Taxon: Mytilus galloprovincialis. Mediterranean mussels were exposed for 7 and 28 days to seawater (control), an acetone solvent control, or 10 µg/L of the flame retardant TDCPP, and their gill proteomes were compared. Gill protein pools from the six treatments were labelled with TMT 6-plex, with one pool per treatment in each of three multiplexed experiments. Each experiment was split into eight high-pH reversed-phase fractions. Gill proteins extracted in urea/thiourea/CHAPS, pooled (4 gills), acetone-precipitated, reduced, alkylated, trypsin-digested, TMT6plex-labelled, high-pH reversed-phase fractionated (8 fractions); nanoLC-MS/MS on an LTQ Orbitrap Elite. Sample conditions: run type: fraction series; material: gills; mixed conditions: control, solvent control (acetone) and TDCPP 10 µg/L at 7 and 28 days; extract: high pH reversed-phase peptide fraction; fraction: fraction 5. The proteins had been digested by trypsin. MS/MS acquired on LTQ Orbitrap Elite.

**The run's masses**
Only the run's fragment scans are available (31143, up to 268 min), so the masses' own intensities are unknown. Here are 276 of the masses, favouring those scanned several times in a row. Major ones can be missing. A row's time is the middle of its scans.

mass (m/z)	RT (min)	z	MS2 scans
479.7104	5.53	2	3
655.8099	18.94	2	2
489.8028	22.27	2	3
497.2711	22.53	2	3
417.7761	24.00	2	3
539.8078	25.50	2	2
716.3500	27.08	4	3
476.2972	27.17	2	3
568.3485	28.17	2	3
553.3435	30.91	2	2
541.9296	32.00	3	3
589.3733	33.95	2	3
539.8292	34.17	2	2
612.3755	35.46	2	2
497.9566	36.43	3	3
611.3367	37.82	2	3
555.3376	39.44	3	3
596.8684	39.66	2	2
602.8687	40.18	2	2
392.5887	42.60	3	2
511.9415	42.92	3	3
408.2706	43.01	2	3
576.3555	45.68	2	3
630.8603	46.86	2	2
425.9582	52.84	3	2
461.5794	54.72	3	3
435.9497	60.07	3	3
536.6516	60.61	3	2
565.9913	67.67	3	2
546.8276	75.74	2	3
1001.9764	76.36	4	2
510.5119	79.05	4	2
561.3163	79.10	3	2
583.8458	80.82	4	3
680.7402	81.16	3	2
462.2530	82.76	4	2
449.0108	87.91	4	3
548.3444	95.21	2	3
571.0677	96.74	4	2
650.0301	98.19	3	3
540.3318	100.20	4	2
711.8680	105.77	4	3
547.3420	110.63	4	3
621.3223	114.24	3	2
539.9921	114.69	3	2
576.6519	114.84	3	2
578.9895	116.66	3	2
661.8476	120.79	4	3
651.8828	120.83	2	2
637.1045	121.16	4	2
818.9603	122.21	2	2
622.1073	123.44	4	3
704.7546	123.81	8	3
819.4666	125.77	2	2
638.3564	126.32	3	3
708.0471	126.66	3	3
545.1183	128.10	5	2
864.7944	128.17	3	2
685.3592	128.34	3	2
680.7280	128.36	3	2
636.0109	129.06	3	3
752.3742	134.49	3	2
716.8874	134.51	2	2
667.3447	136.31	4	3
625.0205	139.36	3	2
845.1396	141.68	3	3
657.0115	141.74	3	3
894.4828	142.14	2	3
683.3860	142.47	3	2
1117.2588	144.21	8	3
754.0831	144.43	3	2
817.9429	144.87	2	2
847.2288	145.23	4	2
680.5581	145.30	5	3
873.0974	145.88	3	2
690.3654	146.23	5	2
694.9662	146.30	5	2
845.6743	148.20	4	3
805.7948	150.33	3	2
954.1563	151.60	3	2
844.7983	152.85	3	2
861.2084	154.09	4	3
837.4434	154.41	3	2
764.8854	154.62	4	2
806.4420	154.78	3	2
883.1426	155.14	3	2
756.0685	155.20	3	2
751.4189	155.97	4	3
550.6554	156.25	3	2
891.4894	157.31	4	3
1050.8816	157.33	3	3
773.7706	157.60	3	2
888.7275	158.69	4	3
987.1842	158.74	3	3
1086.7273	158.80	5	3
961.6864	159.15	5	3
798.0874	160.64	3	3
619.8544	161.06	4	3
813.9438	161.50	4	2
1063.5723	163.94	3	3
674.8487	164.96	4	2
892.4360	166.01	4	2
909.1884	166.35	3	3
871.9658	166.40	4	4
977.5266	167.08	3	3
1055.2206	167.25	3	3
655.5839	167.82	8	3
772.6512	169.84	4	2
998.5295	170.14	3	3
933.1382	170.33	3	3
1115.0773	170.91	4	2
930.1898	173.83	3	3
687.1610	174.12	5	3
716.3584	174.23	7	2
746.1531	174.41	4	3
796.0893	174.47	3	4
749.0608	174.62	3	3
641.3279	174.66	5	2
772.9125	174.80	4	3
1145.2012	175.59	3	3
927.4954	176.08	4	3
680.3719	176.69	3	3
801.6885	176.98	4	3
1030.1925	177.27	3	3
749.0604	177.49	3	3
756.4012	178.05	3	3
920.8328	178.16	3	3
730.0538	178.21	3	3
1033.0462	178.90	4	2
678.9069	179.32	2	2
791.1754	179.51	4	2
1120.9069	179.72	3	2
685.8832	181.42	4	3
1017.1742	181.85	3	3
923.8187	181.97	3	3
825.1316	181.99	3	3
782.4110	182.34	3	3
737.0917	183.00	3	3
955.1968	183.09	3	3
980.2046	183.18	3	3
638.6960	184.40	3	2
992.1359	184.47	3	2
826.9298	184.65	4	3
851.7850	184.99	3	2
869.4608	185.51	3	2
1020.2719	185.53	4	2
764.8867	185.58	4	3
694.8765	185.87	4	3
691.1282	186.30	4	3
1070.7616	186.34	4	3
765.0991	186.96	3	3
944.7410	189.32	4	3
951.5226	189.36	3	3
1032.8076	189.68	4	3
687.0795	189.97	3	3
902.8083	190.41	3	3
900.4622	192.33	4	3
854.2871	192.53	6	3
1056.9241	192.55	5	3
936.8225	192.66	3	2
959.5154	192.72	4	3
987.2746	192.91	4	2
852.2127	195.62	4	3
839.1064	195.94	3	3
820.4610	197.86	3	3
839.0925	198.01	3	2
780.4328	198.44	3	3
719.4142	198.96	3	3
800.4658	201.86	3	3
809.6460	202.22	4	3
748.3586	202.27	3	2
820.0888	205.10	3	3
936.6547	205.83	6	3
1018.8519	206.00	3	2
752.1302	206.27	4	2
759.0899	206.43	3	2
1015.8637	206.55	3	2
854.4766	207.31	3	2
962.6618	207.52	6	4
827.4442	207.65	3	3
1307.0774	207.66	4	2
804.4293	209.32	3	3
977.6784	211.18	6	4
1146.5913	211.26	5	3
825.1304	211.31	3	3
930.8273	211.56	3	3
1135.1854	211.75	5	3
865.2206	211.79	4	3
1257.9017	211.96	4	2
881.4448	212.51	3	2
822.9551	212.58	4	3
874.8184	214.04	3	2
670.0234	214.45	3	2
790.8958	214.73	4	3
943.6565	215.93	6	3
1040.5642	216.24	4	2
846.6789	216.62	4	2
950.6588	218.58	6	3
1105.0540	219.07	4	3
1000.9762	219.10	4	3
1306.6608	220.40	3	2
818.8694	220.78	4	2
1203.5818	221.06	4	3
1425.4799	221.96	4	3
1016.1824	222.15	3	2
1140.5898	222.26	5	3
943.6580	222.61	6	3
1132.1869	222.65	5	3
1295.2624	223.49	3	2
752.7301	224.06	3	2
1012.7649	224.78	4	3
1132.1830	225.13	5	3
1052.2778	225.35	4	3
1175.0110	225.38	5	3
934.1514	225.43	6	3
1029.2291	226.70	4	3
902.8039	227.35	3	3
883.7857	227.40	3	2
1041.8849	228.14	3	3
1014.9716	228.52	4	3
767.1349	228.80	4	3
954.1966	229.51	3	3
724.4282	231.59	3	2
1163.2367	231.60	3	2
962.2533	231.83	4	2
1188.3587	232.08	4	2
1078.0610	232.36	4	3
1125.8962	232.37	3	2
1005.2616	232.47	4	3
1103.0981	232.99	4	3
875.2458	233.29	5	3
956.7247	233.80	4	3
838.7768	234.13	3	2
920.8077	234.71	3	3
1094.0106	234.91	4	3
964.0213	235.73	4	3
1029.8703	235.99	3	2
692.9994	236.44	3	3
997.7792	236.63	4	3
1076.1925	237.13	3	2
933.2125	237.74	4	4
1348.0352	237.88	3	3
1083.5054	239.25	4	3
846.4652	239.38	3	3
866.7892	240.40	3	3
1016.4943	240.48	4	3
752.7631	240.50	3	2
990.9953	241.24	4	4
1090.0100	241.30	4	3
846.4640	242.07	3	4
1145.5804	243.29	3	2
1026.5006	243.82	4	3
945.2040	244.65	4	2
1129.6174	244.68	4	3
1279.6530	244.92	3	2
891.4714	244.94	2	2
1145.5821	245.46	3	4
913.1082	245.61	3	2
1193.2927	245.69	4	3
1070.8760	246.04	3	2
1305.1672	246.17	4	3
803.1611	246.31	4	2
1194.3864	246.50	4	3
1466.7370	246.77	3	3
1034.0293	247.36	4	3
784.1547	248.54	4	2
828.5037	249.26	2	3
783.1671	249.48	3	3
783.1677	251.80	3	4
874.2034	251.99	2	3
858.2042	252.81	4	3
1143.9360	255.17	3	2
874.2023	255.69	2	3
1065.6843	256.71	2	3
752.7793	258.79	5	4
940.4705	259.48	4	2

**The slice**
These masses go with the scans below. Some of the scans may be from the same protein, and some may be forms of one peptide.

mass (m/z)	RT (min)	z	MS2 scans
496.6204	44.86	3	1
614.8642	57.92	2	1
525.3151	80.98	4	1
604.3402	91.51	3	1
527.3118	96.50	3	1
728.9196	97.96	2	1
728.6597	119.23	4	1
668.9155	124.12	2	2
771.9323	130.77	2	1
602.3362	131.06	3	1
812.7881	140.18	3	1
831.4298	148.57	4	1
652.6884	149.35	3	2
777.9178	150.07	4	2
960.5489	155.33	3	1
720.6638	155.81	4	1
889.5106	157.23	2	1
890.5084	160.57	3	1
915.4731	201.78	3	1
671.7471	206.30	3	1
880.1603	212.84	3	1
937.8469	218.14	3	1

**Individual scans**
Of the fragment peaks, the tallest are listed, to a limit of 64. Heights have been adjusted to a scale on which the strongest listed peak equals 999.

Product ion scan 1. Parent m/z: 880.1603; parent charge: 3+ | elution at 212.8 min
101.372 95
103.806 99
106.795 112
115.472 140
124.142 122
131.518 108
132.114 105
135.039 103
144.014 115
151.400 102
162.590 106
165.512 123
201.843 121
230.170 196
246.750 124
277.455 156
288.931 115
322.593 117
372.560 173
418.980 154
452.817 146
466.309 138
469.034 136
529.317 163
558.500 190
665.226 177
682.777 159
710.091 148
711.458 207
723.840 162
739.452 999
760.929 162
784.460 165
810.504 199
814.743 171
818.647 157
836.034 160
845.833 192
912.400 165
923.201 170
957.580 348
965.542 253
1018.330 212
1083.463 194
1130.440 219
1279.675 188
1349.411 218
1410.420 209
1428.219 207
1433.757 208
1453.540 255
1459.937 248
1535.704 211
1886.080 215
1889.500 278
Ion assignments: 810.504 -> y7+; 957.580 -> y8+; 529.317 -> b3+; 739.452 -> b5+; 965.542 -> b7+; 711.458 -> a5+; 230.170 -> intact tag
Possible identities:
  [TMT6plex]-IGEPLPETSTVNDVFLVIPNVR | 60%
  something unlisted | 40%
From: Heparan sulfate proteoglycan 2 (Perlecan) (MGAL_10B066868, A0A8B6E7A6), if the peptide is right

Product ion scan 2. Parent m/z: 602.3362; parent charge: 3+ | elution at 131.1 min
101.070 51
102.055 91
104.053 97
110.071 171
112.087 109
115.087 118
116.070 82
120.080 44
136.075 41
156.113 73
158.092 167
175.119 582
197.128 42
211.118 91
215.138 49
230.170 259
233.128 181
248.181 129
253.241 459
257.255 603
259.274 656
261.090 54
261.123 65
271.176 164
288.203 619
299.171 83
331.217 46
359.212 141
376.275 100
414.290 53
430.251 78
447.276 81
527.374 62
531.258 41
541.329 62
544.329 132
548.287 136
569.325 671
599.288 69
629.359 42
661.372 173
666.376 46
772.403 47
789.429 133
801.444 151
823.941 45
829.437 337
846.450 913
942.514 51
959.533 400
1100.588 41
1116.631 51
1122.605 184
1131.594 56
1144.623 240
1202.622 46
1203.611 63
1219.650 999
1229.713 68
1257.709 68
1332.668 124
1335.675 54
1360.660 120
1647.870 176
Ion assignments: 175.119 -> y1+; 288.203 -> y2+; 548.287 -> y4+; 661.372 -> y5+; 789.429 -> y6+; 846.450 -> y7+; 1122.605 -> y9+; 1219.650 -> y10+; 359.212 -> b1+; 430.251 -> b2+; 1144.623 -> b8+; 1257.709 -> b9+; 629.359 -> b9++; 158.092 -> y1-NH3+; 271.176 -> y2-NH3+; 531.258 -> y4-NH3+; 772.403 -> y6-NH3+; 1202.622 -> y10-NH3+; 569.325 -> b3-NH3+; 666.376 -> b4-NH3+; 829.437 -> b5-NH3+; 942.514 -> b6-NH3+; 331.217 -> a1+; 1116.631 -> a8+; 1229.713 -> a9+; 233.128 -> int(PY-CO); 261.090 -> int(ME); 261.123 -> int(PY); 299.171 -> int(LGQ); 101.070 -> imm Q; 102.055 -> imm E; 104.053 -> imm M; 112.087 -> imm R-NH3; 136.075 -> imm Y; 230.170 -> intact tag
Possible identities:
  [TMT6plex]-EARPYLGQLMELR | 99%
From: Heparan sulfate proteoglycan 2 (Perlecan) (MGAL_10B066868, A0A8B6E7A6)

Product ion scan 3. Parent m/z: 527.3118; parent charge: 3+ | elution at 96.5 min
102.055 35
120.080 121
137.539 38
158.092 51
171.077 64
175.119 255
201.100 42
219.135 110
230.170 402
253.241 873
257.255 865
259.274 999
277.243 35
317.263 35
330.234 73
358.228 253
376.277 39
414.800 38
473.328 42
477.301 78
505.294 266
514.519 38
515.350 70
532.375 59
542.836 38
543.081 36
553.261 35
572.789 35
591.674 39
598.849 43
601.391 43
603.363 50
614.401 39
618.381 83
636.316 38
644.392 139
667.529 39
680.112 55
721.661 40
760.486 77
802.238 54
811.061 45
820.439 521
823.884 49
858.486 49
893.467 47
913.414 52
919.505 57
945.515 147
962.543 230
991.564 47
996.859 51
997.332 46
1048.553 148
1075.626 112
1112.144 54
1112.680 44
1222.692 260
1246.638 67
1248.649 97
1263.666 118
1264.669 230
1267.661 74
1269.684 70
Ion assignments: 175.119 -> y1+; 532.375 -> y2+; 760.486 -> y4+; 962.543 -> y6+; 1075.626 -> y7+; 1222.692 -> y8+; 358.228 -> b1+; 505.294 -> b2+; 618.381 -> b3+; 820.439 -> b5+; 919.505 -> b6+; 1048.553 -> b7+; 158.092 -> y1-NH3+; 515.350 -> y2-NH3+; 644.392 -> y3-NH3+; 858.486 -> y5-NH3+; 945.515 -> y6-NH3+; 330.234 -> a1+; 477.301 -> a2+; 102.055 -> imm E; 120.080 -> imm F; 230.170 -> intact tag
Possible identities:
  [TMT6plex]-QFLSDVEK[TMT6plex]R | 99%
From: Peptidase M24 domain-containing protein (MGAL_10B088931, A0A8B6DFV3)

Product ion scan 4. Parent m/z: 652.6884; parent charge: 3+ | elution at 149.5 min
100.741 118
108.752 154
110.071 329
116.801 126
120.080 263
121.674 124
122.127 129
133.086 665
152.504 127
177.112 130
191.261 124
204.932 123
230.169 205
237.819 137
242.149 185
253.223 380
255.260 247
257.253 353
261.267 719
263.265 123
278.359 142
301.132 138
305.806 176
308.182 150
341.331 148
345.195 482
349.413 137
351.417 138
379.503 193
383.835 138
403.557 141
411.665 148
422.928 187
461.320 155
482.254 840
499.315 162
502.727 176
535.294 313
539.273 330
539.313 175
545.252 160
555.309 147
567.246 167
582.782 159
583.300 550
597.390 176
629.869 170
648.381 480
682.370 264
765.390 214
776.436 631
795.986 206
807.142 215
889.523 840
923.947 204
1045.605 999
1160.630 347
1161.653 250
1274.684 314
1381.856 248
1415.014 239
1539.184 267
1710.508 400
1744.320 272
Ion assignments: 535.294 -> y4+; 648.381 -> y5+; 776.436 -> y6+; 889.523 -> y7+; 1045.605 -> y9+; 1160.630 -> y10+; 1274.684 -> y11+; 345.195 -> b1+; 482.254 -> b2+; 583.300 -> b3+; 682.370 -> b4+; 555.309 -> a3+; 110.071 -> imm H; 120.080 -> imm F; 230.169 -> intact tag
Possible identities:
  [TMT6plex]-DHTVNN[Deamidated]GVLQIFNVR | 90%
From: Heparan sulfate proteoglycan 2 (Perlecan) (MGAL_10B066868, A0A8B6E7A6)

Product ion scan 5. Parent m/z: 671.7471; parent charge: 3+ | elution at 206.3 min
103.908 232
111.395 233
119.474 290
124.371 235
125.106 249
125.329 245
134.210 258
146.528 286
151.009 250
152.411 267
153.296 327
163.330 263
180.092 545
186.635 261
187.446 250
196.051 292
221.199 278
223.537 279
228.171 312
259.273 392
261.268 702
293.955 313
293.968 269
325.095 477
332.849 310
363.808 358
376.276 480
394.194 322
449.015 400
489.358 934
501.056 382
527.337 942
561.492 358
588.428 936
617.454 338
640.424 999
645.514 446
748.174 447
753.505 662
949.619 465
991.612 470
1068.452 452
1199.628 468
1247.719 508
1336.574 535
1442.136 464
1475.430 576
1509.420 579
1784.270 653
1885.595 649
Ion assignments: 376.276 -> y1+; 489.358 -> y2+; 588.428 -> y3+; 527.337 -> b3+; 640.424 -> b4+; 753.505 -> b5+; 1199.628 -> b9+
Possible identities:
  [TMT6plex]-SPILLDDDTLLVLK[TMT6plex] | 95%
From: receptor protein-tyrosine kinase (MGAL_10B005186, A0A8B6C4N9)

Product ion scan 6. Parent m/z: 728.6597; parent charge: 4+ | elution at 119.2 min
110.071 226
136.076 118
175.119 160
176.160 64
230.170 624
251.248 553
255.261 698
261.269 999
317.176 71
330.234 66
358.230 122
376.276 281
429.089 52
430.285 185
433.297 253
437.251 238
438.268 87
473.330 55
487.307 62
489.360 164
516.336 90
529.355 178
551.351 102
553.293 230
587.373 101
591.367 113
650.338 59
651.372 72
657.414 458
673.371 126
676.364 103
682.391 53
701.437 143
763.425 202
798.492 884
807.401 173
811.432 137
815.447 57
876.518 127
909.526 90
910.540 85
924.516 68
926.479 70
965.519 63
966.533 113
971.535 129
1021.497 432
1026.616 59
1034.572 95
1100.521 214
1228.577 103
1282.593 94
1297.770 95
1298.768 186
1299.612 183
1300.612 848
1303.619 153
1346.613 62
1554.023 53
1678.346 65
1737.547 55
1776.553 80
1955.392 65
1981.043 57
Ion assignments: 376.276 -> y1+; 433.297 -> y2+; 651.372 -> y4+; 553.293 -> b3+; 650.338 -> b4+; 763.425 -> b5+; 876.518 -> b6+; 516.336 -> y3-CH4SO+; 587.373 -> y4-CH4SO+; 110.071 -> imm H; 230.170 -> intact tag
Possible identities:
  [TMT6plex]-HGEPILILNK[TMT6plex]DDVETQAM[Oxidation]GK[TMT6plex] | 90%
From: glutamine--fructose-6-phosphate transaminase (isomerizing) (MGAL_10B021185, A0A8B6EZL0)
Probable second peptide in the scan: [TMT6plex]-QFNGMVDVYR/2 at m/z 729.37, with 175.119 -> y1+; 437.251 -> y3+; 676.364 -> b4+; 807.401 -> b5+; 1021.497 -> b7+; 1100.521 -> y9+

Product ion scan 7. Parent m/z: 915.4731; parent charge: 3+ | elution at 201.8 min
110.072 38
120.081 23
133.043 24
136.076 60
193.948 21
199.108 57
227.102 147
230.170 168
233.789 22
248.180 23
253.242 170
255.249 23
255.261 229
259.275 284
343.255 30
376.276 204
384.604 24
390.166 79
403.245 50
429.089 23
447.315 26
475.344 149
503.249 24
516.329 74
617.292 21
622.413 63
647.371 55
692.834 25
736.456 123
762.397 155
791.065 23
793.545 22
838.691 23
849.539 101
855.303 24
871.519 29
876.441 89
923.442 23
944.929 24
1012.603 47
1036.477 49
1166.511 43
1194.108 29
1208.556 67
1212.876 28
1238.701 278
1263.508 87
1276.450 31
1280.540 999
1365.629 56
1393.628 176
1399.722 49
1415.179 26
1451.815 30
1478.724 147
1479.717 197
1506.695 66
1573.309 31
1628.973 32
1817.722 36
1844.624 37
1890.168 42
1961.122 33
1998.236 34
Ion assignments: 376.276 -> y1+; 475.344 -> y2+; 622.413 -> y3+; 736.456 -> y4+; 849.539 -> y5+; 1012.603 -> y6+; 1238.701 -> y8+; 403.245 -> b3+; 516.329 -> b4+; 647.371 -> b5+; 762.397 -> b6+; 876.441 -> b7+; 1036.477 -> b8+; 1280.540 -> b10+; 1393.628 -> b11+; 1506.695 -> b12+; 120.081 -> b2-NH3++; 1263.508 -> b10-NH3+; 1365.629 -> a11+; 199.108 -> int(PE-CO); 227.102 -> int(PE); 390.166 -> int(PEY); 503.249 -> int(IPEY); 617.292 -> int(PEYLN); 133.043 -> imm C(cam); 136.076 -> imm Y; 230.170 -> intact tag
Possible identities:
  RVFIMDNC[Carbamidomethyl]EDLIPEYLNFVK[TMT6plex] | 99%
From: Heat shock protein 90 (hsp90-2, C0Z203)

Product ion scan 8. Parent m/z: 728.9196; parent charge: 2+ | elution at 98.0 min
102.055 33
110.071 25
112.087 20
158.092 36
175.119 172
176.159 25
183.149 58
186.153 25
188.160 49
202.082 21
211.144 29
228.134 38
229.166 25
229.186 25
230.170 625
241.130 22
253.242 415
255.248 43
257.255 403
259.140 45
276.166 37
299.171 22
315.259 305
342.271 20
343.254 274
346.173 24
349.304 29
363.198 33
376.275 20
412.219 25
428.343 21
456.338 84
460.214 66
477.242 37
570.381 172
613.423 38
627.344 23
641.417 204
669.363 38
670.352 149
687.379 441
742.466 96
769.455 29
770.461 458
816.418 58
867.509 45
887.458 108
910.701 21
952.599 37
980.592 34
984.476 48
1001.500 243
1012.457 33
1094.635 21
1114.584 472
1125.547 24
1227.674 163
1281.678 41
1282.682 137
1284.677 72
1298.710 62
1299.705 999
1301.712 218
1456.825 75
Ion assignments: 175.119 -> y1+; 276.166 -> y2+; 363.198 -> y3+; 477.242 -> y4+; 687.379 -> y6+; 816.418 -> y7+; 887.458 -> y8+; 1001.500 -> y9+; 1114.584 -> y10+; 343.254 -> b1+; 456.338 -> b2+; 570.381 -> b3+; 641.417 -> b4+; 770.461 -> b5+; 867.509 -> b6+; 980.592 -> b7+; 1094.635 -> b8+; 158.092 -> y1-NH3+; 259.140 -> y2-NH3+; 346.173 -> y3-NH3+; 460.214 -> y4-NH3+; 669.363 -> y6-H2O+; 670.352 -> y6-NH3+; 984.476 -> y9-NH3+; 315.259 -> a1+; 428.343 -> a2+; 613.423 -> a4+; 742.466 -> a5+; 952.599 -> a7+; 1456.825 -> precursor+; 183.149 -> int(PI-CO); 202.082 -> int(NS); 211.144 -> int(PI); 228.134 -> int(IN); 299.171 -> int(INA); 412.219 -> int(PINS); 102.055 -> imm E; 112.087 -> imm R-NH3; 230.170 -> intact tag
Possible identities:
  [TMT6plex]-IINAEPINSTR | 75%
  something unlisted | 25%

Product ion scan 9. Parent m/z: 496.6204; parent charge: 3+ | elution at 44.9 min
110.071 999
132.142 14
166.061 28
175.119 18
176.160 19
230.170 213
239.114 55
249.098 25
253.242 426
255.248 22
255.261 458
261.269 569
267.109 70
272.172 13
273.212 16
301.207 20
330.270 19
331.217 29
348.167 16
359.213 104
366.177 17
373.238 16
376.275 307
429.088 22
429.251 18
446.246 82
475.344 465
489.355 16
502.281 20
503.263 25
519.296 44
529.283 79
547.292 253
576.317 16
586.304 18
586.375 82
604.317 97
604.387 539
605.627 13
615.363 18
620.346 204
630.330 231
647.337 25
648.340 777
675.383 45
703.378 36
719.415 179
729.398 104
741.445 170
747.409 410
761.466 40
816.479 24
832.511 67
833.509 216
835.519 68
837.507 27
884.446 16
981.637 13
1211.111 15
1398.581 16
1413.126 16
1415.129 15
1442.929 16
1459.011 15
Ion assignments: 376.275 -> y1+; 475.344 -> y2+; 604.387 -> y3+; 741.445 -> y4+; 359.213 -> b1+; 446.246 -> b2+; 547.292 -> b3+; 648.340 -> b4+; 747.409 -> b5+; 586.375 -> y3-H2O+; 529.283 -> b3-H2O+; 630.330 -> b4-H2O+; 729.398 -> b5-H2O+; 331.217 -> a1+; 519.296 -> a3+; 620.346 -> a4+; 719.415 -> a5+; 239.114 -> int(HE-CO); 249.098 -> int(HE-H2O); 267.109 -> int(HE); 348.167 -> int(VHE-H2O); 366.177 -> int(VHE); 110.071 -> imm H; 230.170 -> intact tag
Possible identities:
  [TMT6plex]-ESTTVHEVK[TMT6plex] | 99%
From: Elongin-B (MGAL_10B029034, A0A8B6FP56)

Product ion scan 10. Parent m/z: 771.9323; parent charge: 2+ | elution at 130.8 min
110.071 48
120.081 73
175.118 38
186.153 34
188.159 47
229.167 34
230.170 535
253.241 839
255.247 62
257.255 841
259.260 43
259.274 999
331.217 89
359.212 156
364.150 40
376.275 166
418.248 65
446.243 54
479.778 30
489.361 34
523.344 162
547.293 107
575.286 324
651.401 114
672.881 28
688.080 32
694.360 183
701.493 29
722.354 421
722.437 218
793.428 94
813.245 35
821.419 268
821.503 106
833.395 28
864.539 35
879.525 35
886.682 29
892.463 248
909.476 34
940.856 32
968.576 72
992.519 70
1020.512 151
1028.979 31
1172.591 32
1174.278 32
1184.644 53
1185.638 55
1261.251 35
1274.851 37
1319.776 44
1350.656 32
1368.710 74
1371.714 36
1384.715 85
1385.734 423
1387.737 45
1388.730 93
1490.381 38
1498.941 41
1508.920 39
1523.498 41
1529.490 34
Ion assignments: 376.275 -> y1+; 523.344 -> y2+; 651.401 -> y3+; 722.437 -> y4+; 821.503 -> y5+; 968.576 -> y6+; 1184.644 -> y8+; 359.212 -> b1+; 446.243 -> b2+; 575.286 -> b3+; 722.354 -> b4+; 821.419 -> b5+; 892.463 -> b6+; 1020.512 -> b7+; 331.217 -> a1+; 418.248 -> a2+; 547.293 -> a3+; 694.360 -> a4+; 793.428 -> a5+; 992.519 -> a7+; 364.150 -> int(SEF); 120.081 -> imm F; 230.170 -> intact tag; 1185.638 -> y8+ isotope
Possible identities:
  [TMT6plex]-ESEFVAQFK[TMT6plex] | 99%
From: Peptidase M24 domain-containing protein (MGAL_10B088931, A0A8B6DFV3)

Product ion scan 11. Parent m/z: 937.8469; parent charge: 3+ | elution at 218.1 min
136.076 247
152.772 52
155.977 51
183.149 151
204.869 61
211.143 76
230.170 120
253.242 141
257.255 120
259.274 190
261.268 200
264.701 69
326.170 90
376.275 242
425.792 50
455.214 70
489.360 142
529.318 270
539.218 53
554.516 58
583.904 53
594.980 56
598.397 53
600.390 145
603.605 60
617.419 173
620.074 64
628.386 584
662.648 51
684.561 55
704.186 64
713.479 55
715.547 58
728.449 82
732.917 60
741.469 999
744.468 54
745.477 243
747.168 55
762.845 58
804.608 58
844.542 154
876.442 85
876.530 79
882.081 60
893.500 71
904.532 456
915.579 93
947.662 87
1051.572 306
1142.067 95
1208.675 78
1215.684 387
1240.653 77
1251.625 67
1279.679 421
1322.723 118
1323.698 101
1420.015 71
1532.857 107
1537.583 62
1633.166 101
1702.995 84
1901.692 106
Ion assignments: 376.275 -> y1+; 489.360 -> y2+; 617.419 -> y3+; 745.477 -> y4+; 844.542 -> y5+; 915.579 -> y6+; 1322.723 -> y9+; 1532.857 -> y11+; 529.318 -> b3+; 628.386 -> b4+; 741.469 -> b5+; 904.532 -> b6+; 1051.572 -> b7+; 1279.679 -> b9+; 600.390 -> y3-NH3+; 728.449 -> y4-NH3+; 1215.684 -> b9-CH4SO+; 713.479 -> a5+; 183.149 -> int(PI-CO); 211.143 -> int(PI); 326.170 -> int(IDP); 455.214 -> int(PIDE); 539.218 -> int(YM[Oxidation]ID); 136.076 -> imm Y; 230.170 -> intact tag
Possible identities:
  [TMT6plex]-GLEVIYM[Oxidation]IDPIDEYAVQQLK[TMT6plex] | 99%
From: Heat shock protein 90 (hsp90-2, C0Z203)

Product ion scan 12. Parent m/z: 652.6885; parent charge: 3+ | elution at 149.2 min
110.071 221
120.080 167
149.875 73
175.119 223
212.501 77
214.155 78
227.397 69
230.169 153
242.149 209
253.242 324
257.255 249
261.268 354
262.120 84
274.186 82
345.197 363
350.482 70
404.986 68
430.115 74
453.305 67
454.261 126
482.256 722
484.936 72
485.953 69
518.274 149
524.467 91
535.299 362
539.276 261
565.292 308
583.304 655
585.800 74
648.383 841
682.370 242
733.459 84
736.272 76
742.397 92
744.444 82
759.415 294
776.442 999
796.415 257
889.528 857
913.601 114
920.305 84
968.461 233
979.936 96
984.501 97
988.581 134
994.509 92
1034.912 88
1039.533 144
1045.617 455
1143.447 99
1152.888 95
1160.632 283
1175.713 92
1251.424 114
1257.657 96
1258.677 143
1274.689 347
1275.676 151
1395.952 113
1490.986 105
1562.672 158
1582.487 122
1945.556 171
The same precursor as scan 4 and at about the same time. Shared peaks include that scan's b4+, y4+, y5+, y6+, y7+, y9+, y10+ and y11+.
Ion assignments: 175.119 -> y1+; 274.186 -> y2+; 535.299 -> y4+; 648.383 -> y5+; 776.442 -> y6+; 889.528 -> y7+; 1045.617 -> y9+; 1160.632 -> y10+; 1274.689 -> y11+; 345.197 -> b1+; 482.256 -> b2+; 583.304 -> b3+; 682.370 -> b4+; 796.415 -> b5+; 968.461 -> b7+; 518.274 -> y4-NH3+; 759.415 -> y6-NH3+; 1257.657 -> y11-NH3+; 565.292 -> b3-H2O+; 454.261 -> a2+; 214.155 -> int(LQ-CO); 242.149 -> int(LQ); 262.120 -> int(FN); 110.071 -> imm H; 120.080 -> imm F; 230.169 -> intact tag
Possible identities:
  [TMT6plex]-DHTVNN[Deamidated]GVLQIFNVR | 99%
From: Heparan sulfate proteoglycan 2 (Perlecan) (MGAL_10B066868, A0A8B6E7A6)

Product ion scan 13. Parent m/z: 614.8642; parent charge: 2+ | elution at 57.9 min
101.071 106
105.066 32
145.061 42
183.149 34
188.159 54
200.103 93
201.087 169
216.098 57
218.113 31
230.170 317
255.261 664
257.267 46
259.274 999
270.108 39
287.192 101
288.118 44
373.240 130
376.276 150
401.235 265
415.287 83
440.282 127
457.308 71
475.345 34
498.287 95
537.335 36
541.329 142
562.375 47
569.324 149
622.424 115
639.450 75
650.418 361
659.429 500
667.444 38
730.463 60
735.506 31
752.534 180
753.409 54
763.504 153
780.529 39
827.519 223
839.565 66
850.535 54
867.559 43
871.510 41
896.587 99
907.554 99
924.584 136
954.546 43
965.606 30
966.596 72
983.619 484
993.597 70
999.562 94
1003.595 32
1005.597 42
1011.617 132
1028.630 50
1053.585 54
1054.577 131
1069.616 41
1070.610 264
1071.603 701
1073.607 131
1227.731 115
Ion assignments: 218.113 -> y2+; 457.308 -> b2+; 667.444 -> b4+; 780.529 -> b5+; 867.559 -> b6+; 924.584 -> b7+; 1011.617 -> b8+; 200.103 -> y2-H2O+; 201.087 -> y2-NH3+; 288.118 -> y3-NH3+; 440.282 -> b2-NH3+; 537.335 -> b3-NH3+; 650.418 -> b4-NH3+; 763.504 -> b5-NH3+; 850.535 -> b6-NH3+; 907.554 -> b7-NH3+; 993.597 -> b8-H2O+; 639.450 -> a4+; 752.534 -> a5+; 839.565 -> a6+; 896.587 -> a7+; 983.619 -> a8+; 101.071 -> imm Q; 230.170 -> intact tag
Possible identities:
  [TMT6plex]-ARPIISGSQA | 99%
From: Heparan sulfate proteoglycan 2 (Perlecan) (MGAL_10B066868, A0A8B6E7A6)

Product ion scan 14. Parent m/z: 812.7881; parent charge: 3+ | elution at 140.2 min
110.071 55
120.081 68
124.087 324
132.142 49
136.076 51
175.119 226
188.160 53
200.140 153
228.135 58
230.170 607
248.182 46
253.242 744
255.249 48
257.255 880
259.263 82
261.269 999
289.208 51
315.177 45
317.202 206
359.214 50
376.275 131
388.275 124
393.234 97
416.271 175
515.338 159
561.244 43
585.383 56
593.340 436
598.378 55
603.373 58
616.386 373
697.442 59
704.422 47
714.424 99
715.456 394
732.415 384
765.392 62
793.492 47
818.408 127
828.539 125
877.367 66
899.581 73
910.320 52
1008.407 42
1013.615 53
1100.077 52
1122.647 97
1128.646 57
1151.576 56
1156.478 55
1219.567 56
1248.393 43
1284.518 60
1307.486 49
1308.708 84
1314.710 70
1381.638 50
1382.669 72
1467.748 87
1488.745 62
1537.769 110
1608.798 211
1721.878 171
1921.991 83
Ion assignments: 175.119 -> y1+; 593.340 -> y5+; 765.392 -> y7+; 1122.647 -> y8+; 1308.708 -> y10+; 1537.769 -> y12+; 317.202 -> b1+; 416.271 -> b2+; 515.338 -> b3+; 616.386 -> b4+; 715.456 -> b5+; 828.539 -> b6+; 899.581 -> b7+; 1013.615 -> b8+; 1128.646 -> b9+; 1314.710 -> b11+; 598.378 -> b4-H2O+; 697.442 -> b5-H2O+; 289.208 -> a1+; 388.275 -> a2+; 136.076 -> imm Y; 230.170 -> intact tag
Possible identities:
  [TMT6plex]-SVVTVLANDADK[TMT6plex]GDYGVVR | 99%
From: cellulase (MGAL_10B058072, A0A8B6CAT4)

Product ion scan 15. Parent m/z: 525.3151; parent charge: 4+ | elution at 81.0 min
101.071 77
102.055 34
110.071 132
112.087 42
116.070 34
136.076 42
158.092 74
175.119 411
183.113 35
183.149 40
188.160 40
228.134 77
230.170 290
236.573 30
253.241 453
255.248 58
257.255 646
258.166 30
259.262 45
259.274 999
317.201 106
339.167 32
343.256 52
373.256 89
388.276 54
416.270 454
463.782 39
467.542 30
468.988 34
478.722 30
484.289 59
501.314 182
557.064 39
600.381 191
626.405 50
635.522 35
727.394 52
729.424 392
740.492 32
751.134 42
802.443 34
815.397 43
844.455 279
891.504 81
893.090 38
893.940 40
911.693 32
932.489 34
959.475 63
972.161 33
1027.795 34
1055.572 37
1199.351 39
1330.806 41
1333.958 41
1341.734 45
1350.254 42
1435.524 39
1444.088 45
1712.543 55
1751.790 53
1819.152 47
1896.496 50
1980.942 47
Ion assignments: 175.119 -> y1+; 373.256 -> y3+; 501.314 -> y4+; 600.381 -> y5+; 729.424 -> y6+; 844.455 -> y7+; 959.475 -> y8+; 317.201 -> b1+; 416.270 -> b2+; 626.405 -> b4+; 158.092 -> y1-NH3+; 484.289 -> y4-NH3+; 388.276 -> a2+; 101.071 -> imm Q; 102.055 -> imm E; 112.087 -> imm R-NH3; 230.170 -> intact tag
Possible identities:
  [TMT6plex]-SVPIRK[TMT6plex]DDEVQVVR | 99%
From: KOW domain-containing protein (MGAL_10B092394B, A0A8B6C7M5)

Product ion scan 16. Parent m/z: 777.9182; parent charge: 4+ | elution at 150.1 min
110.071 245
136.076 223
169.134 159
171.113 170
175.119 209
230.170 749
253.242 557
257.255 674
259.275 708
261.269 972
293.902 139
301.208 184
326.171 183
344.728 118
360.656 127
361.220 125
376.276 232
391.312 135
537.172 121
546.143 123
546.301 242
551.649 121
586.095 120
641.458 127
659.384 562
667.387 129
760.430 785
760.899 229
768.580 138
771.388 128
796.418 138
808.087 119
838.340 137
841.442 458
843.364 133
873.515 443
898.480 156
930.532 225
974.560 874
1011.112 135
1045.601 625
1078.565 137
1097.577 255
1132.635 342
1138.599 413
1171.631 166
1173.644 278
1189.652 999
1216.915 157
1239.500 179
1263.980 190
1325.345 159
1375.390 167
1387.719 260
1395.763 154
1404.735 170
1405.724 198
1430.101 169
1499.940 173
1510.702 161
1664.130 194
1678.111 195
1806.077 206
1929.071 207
Ion assignments: 175.119 -> y1+; 361.220 -> y3+; 546.301 -> y5+; 659.384 -> y6+; 760.430 -> y7+; 873.515 -> y8+; 974.560 -> y9+; 1045.601 -> y10+; 1132.635 -> y11+; 1189.652 -> y12+; 1404.735 -> y14+; 301.208 -> b1+; 841.442 -> b6+; 1138.599 -> b9+; 760.899 -> b13++; 796.418 -> b14++; 1171.631 -> y12-H2O+; 1387.719 -> y14-NH3+; 171.113 -> int(AV); 326.171 -> int(PVE); 230.170 -> intact tag
Possible identities:
  [TMT6plex]-APDRGDVPTPVEGALSQGSATLTLNAVSR | 99%
From: Heparan sulfate proteoglycan 2 (Perlecan) (MGAL_10B066868, A0A8B6E7A6)

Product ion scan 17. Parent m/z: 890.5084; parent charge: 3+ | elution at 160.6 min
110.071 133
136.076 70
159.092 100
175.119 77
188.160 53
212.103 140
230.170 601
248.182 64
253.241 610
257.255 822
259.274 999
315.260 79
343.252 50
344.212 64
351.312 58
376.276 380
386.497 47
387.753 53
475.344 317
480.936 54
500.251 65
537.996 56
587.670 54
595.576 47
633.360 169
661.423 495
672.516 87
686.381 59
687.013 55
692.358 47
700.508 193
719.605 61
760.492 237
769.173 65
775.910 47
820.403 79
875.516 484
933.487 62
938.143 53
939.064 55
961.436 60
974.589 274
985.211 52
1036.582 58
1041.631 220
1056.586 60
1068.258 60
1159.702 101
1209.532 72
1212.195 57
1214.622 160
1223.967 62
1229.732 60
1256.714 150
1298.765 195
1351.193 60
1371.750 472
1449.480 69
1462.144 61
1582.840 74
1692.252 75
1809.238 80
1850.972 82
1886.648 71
Ion assignments: 376.276 -> y1+; 475.344 -> y2+; 661.423 -> y3+; 760.492 -> y4+; 875.516 -> y5+; 974.589 -> y6+; 1298.765 -> y9+; 343.252 -> b1+; 700.508 -> b2+; 1041.631 -> b5+; 1256.714 -> b7+; 1371.750 -> b8+; 686.381 -> b8++; 1582.840 -> b10+; 315.260 -> a1+; 672.516 -> a2+; 500.251 -> int(VDVW); 159.092 -> imm W; 230.170 -> intact tag
Possible identities:
  [TMT6plex]-LK[TMT6plex]PEDTNDPNIVDVWVK[TMT6plex] | 99%
From: DRBM domain-containing protein (MGAL_10B036641, A0A8B6D977)

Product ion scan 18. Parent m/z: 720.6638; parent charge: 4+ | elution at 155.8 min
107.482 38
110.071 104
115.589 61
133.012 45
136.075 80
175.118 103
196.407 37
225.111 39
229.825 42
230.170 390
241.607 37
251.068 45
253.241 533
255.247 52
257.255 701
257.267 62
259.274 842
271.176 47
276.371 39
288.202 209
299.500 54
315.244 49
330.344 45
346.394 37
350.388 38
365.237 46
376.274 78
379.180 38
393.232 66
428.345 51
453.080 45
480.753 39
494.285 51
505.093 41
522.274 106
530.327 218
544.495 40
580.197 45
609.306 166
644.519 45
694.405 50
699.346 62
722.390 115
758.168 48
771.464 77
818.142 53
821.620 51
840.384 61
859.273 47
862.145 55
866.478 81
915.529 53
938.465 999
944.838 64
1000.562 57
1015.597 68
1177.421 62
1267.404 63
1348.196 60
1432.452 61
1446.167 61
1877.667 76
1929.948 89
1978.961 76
Ion assignments: 175.118 -> y1+; 288.202 -> y2+; 530.327 -> y4+; 393.232 -> b1+; 522.274 -> b2+; 609.306 -> b3+; 722.390 -> b4+; 938.465 -> b6+; 271.176 -> y2-NH3+; 365.237 -> a1+; 494.285 -> a2+; 136.075 -> imm Y; 230.170 -> intact tag
Possible identities:
  [TMT6plex]-YESLTDPSK[TMT6plex]LDLGK[TMT6plex]DLEIR | 90%
From: Heat shock protein 90 (hsp90-2, C0Z203)

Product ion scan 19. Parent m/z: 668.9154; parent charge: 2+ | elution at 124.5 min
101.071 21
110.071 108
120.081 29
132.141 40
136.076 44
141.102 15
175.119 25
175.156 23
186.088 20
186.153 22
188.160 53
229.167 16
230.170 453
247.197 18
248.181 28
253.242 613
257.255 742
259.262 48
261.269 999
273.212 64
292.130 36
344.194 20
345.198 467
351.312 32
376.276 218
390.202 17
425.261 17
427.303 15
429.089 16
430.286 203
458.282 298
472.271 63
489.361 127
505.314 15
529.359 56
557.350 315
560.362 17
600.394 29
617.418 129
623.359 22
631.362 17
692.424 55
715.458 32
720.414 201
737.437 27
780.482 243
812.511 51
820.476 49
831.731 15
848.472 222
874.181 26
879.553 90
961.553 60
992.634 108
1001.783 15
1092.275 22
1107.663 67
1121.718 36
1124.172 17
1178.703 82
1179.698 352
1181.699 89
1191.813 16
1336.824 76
Ion assignments: 376.276 -> y1+; 489.361 -> y2+; 617.418 -> y3+; 780.482 -> y4+; 879.553 -> y5+; 992.634 -> y6+; 345.198 -> b1+; 458.282 -> b2+; 557.350 -> b3+; 720.414 -> b4+; 848.472 -> b5+; 961.553 -> b6+; 600.394 -> y3-NH3+; 430.286 -> a2+; 529.359 -> a3+; 820.476 -> a5+; 1336.824 -> precursor+; 101.071 -> imm Q; 136.076 -> imm Y; 230.170 -> intact tag
Possible identities:
  [TMT6plex]-DIVYQLK[TMT6plex] | 99%
From: Peptidase M24 domain-containing protein (MGAL_10B088931, A0A8B6DFV3)

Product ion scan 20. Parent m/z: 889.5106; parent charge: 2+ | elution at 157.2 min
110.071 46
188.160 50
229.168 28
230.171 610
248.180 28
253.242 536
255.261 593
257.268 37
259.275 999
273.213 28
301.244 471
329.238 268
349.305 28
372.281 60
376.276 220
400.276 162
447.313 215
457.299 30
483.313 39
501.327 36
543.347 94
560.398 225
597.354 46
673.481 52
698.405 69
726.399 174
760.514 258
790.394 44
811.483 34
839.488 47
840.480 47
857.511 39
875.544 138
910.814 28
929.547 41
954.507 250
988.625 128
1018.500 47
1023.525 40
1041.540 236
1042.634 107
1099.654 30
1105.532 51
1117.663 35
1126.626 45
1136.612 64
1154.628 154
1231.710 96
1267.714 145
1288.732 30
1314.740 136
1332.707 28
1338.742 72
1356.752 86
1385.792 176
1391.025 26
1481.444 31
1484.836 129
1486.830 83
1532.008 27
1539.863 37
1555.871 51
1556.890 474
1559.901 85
Ion assignments: 376.276 -> y1+; 447.313 -> y2+; 560.398 -> y3+; 673.481 -> y4+; 760.514 -> y5+; 875.544 -> y6+; 988.625 -> y7+; 1117.663 -> y8+; 1231.710 -> y9+; 329.238 -> b1+; 400.276 -> b2+; 790.394 -> b5+; 1018.500 -> b7+; 1105.532 -> b8+; 1099.654 -> y8-H2O+; 1314.740 -> y10-CH4SO+; 1385.792 -> y11-CH4SO+; 483.313 -> b3-CH4SO+; 597.354 -> b4-CH4SO+; 726.399 -> b5-CH4SO+; 839.488 -> b6-CH4SO+; 954.507 -> b7-CH4SO+; 1041.540 -> b8-CH4SO+; 1154.628 -> b9-CH4SO+; 1267.714 -> b10-CH4SO+; 1338.742 -> b11-CH4SO+; 301.244 -> a1+; 372.281 -> a2+; 857.511 -> precursor-CH4SO++; 230.171 -> intact tag
Possible identities:
  [TMT6plex]-VAM[Oxidation]NELDSILAK[TMT6plex] | 99%
From: Saposin (MGAL_10B011361, A0A8B6D0W8)

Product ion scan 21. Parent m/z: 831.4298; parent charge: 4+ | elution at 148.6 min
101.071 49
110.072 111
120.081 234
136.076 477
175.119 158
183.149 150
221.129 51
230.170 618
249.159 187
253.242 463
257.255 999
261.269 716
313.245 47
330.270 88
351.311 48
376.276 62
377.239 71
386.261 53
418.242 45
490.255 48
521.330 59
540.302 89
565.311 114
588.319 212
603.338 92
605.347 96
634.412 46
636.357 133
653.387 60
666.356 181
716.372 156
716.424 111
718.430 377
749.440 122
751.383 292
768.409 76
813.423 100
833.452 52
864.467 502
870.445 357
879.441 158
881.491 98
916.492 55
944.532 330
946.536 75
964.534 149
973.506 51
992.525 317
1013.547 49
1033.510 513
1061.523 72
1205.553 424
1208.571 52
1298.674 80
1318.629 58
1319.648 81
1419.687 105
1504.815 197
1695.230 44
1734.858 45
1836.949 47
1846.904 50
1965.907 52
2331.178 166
Ion assignments: 175.119 -> y1+; 418.242 -> y4+; 565.311 -> y5+; 666.356 -> y6+; 813.423 -> y7+; 870.445 -> y8+; 1033.510 -> y9+; 1205.553 -> y11+; 1318.629 -> y12+; 1419.687 -> y13+; 2331.178 -> y19+; 634.412 -> b3+; 749.440 -> b4+; 864.467 -> b5+; 992.525 -> b6+; 249.159 -> a2+; 964.534 -> a6+; 588.319 -> int(K[TMT6plex]DD); 636.357 -> int(YK[TMT6plex]D); 751.383 -> int(YK[TMT6plex]DD); 101.071 -> imm Q; 120.081 -> imm F; 136.076 -> imm Y; 230.170 -> intact tag
Possible identities:
  LYK[TMT6plex]DDQPLDDNK[TMT6plex]TLGDYGFTFATAR | 99%
From: Elongin-B (MGAL_10B029034, A0A8B6FP56)

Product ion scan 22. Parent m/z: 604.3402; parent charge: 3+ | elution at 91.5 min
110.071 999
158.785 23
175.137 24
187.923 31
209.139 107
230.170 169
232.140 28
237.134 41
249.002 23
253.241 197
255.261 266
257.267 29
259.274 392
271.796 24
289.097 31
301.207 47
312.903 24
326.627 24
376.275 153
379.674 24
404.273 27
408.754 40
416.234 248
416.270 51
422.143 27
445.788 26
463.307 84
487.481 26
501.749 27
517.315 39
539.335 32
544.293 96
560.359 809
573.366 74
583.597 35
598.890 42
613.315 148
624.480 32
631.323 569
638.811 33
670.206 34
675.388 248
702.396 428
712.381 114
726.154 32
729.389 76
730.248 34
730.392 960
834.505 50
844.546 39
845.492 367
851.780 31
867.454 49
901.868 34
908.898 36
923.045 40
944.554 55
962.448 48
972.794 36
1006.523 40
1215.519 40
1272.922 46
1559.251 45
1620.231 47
Ion assignments: 376.275 -> y1+; 463.307 -> y2+; 560.359 -> y3+; 675.388 -> y4+; 845.492 -> y6+; 944.554 -> y7+; 301.207 -> b1+; 416.234 -> b2+; 544.293 -> b4+; 631.323 -> b5+; 730.392 -> b6+; 867.454 -> b7+; 613.315 -> b5-H2O+; 712.381 -> b6-H2O+; 1006.523 -> b9-NH3+; 702.396 -> a6+; 209.139 -> int(VH-CO); 237.134 -> int(VH); 110.071 -> imm H; 230.170 -> intact tag
Possible identities:
  [TMT6plex]-AN[Deamidated]GASVHVGIDPSK[TMT6plex] | 99%
From: KOW domain-containing protein (MGAL_10B092394B, A0A8B6C7M5)

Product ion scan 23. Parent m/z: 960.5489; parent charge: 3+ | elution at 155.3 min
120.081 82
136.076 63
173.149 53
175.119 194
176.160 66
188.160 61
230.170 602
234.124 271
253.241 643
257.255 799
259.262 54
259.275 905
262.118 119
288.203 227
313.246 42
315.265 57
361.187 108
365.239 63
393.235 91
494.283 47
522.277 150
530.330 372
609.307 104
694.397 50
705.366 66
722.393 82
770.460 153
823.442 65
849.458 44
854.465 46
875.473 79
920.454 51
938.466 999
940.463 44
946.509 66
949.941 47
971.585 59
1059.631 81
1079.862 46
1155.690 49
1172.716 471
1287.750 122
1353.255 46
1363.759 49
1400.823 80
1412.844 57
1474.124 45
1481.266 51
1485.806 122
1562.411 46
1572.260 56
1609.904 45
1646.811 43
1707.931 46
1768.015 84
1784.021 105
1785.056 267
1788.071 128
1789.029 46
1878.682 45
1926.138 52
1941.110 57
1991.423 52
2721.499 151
Same neutral mass as scan 18, at another charge and at about the same time. The peaks in common include that scan's b1+, b2+, b3+, b4+, b6+, y1+, y2+ and y4+.
Ion assignments: 175.119 -> y1+; 288.203 -> y2+; 530.330 -> y4+; 1059.631 -> y7+; 1172.716 -> y8+; 1287.750 -> y9+; 1400.823 -> y10+; 971.585 -> y13++; 393.235 -> b1+; 522.277 -> b2+; 609.307 -> b3+; 722.393 -> b4+; 823.442 -> b5+; 938.466 -> b6+; 1707.931 -> b11+; 854.465 -> b11++; 1353.255 -> b18++; 1155.690 -> y8-NH3+; 920.454 -> b6-H2O+; 365.239 -> a1+; 494.283 -> a2+; 694.397 -> a4+; 770.460 -> int(PSK[TMT6plex]LD); 136.076 -> imm Y; 230.170 -> intact tag
Possible identities:
  [TMT6plex]-YESLTDPSK[TMT6plex]LDLGK[TMT6plex]DLEIR | 99%
From: Heat shock protein 90 (hsp90-2, C0Z203)

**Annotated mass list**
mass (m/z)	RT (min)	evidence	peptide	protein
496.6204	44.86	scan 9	[TMT6plex]-ESTTVHEVK[TMT6plex]	Elongin-B (A0A8B6FP56)
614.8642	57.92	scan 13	[TMT6plex]-ARPIISGSQA	Heparan sulfate proteoglycan 2 (Perlecan) (A0A8B6E7A6)
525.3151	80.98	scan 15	[TMT6plex]-SVPIRK[TMT6plex]DDEVQVVR	KOW domain-containing protein (A0A8B6C7M5)
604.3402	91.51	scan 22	[TMT6plex]-AN[Deamidated]GASVHVGIDPSK[TMT6plex]	KOW domain-containing protein (A0A8B6C7M5)
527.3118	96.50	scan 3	[TMT6plex]-QFLSDVEK[TMT6plex]R	Peptidase M24 domain-containing protein (A0A8B6DFV3)
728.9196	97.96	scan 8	[TMT6plex]-IINAEPINSTR (uncertain)	-
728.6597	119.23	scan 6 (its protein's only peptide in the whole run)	[TMT6plex]-HGEPILILNK[TMT6plex]DDVETQAM[Oxidation]GK[TMT6plex]	glutamine--fructose-6-phosphate transaminase (isomerizing) (A0A8B6EZL0) (rests on one peptide)
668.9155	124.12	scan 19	[TMT6plex]-DIVYQLK[TMT6plex]	Peptidase M24 domain-containing protein (A0A8B6DFV3)
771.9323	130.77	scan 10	[TMT6plex]-ESEFVAQFK[TMT6plex]	Peptidase M24 domain-containing protein (A0A8B6DFV3)
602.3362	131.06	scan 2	[TMT6plex]-EARPYLGQLMELR	Heparan sulfate proteoglycan 2 (Perlecan) (A0A8B6E7A6)
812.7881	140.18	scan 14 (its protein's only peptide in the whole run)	[TMT6plex]-SVVTVLANDADK[TMT6plex]GDYGVVR	cellulase (A0A8B6CAT4) (rests on one peptide)
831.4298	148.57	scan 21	LYK[TMT6plex]DDQPLDDNK[TMT6plex]TLGDYGFTFATAR	Elongin-B (A0A8B6FP56)
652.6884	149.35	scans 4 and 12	[TMT6plex]-DHTVNN[Deamidated]GVLQIFNVR	Heparan sulfate proteoglycan 2 (Perlecan) (A0A8B6E7A6)
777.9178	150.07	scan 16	[TMT6plex]-APDRGDVPTPVEGALSQGSATLTLNAVSR	Heparan sulfate proteoglycan 2 (Perlecan) (A0A8B6E7A6)
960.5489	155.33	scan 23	[TMT6plex]-YESLTDPSK[TMT6plex]LDLGK[TMT6plex]DLEIR	hsp90-2
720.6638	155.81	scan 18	[TMT6plex]-YESLTDPSK[TMT6plex]LDLGK[TMT6plex]DLEIR	hsp90-2
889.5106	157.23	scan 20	[TMT6plex]-VAM[Oxidation]NELDSILAK[TMT6plex]	Saposin (A0A8B6D0W8)
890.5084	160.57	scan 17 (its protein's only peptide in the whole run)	[TMT6plex]-LK[TMT6plex]PEDTNDPNIVDVWVK[TMT6plex]	DRBM domain-containing protein (A0A8B6D977) (rests on one peptide)
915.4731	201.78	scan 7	RVFIMDNC[Carbamidomethyl]EDLIPEYLNFVK[TMT6plex]	hsp90-2
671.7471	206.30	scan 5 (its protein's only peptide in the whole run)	[TMT6plex]-SPILLDDDTLLVLK[TMT6plex]	receptor protein-tyrosine kinase (A0A8B6C4N9) (rests on one peptide)
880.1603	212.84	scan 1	[TMT6plex]-IGEPLPETSTVNDVFLVIPNVR (uncertain)	Heparan sulfate proteoglycan 2 (Perlecan) (A0A8B6E7A6), if the peptide is right
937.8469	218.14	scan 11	[TMT6plex]-GLEVIYM[Oxidation]IDPIDEYAVQQLK[TMT6plex]	hsp90-2

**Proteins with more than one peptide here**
- Scans 2, 4, 12, 13 and 16: 4 peptides of Heparan sulfate proteoglycan 2 (Perlecan) (MGAL_10B066868, A0A8B6E7A6). These scans cover residues 471-499, 718-730, 753-767 and 886-895 of its 1704 residues. Scan 1 may belong here too.
- Scans 3, 10 and 19: 3 peptides of Peptidase M24 domain-containing protein (MGAL_10B088931, A0A8B6DFV3). These scans cover residues 250-256, 262-270 and 310-318 of its 387 residues.
- Scans 7, 11, 18 and 23: 3 peptides of Heat shock protein 90 (hsp90-2, C0Z203). These scans cover residues 57-75, 359-378 and 507-526 of its 722 residues.
- Scans 9 and 21: 2 peptides of Elongin-B (MGAL_10B029034, A0A8B6FP56). These scans cover residues 48-56 and 72-96 of its 147 residues.
- Scans 15 and 22: 2 peptides of KOW domain-containing protein (MGAL_10B092394B, A0A8B6C7M5). These scans cover residues 268-281 and 312-325 of its 351 residues.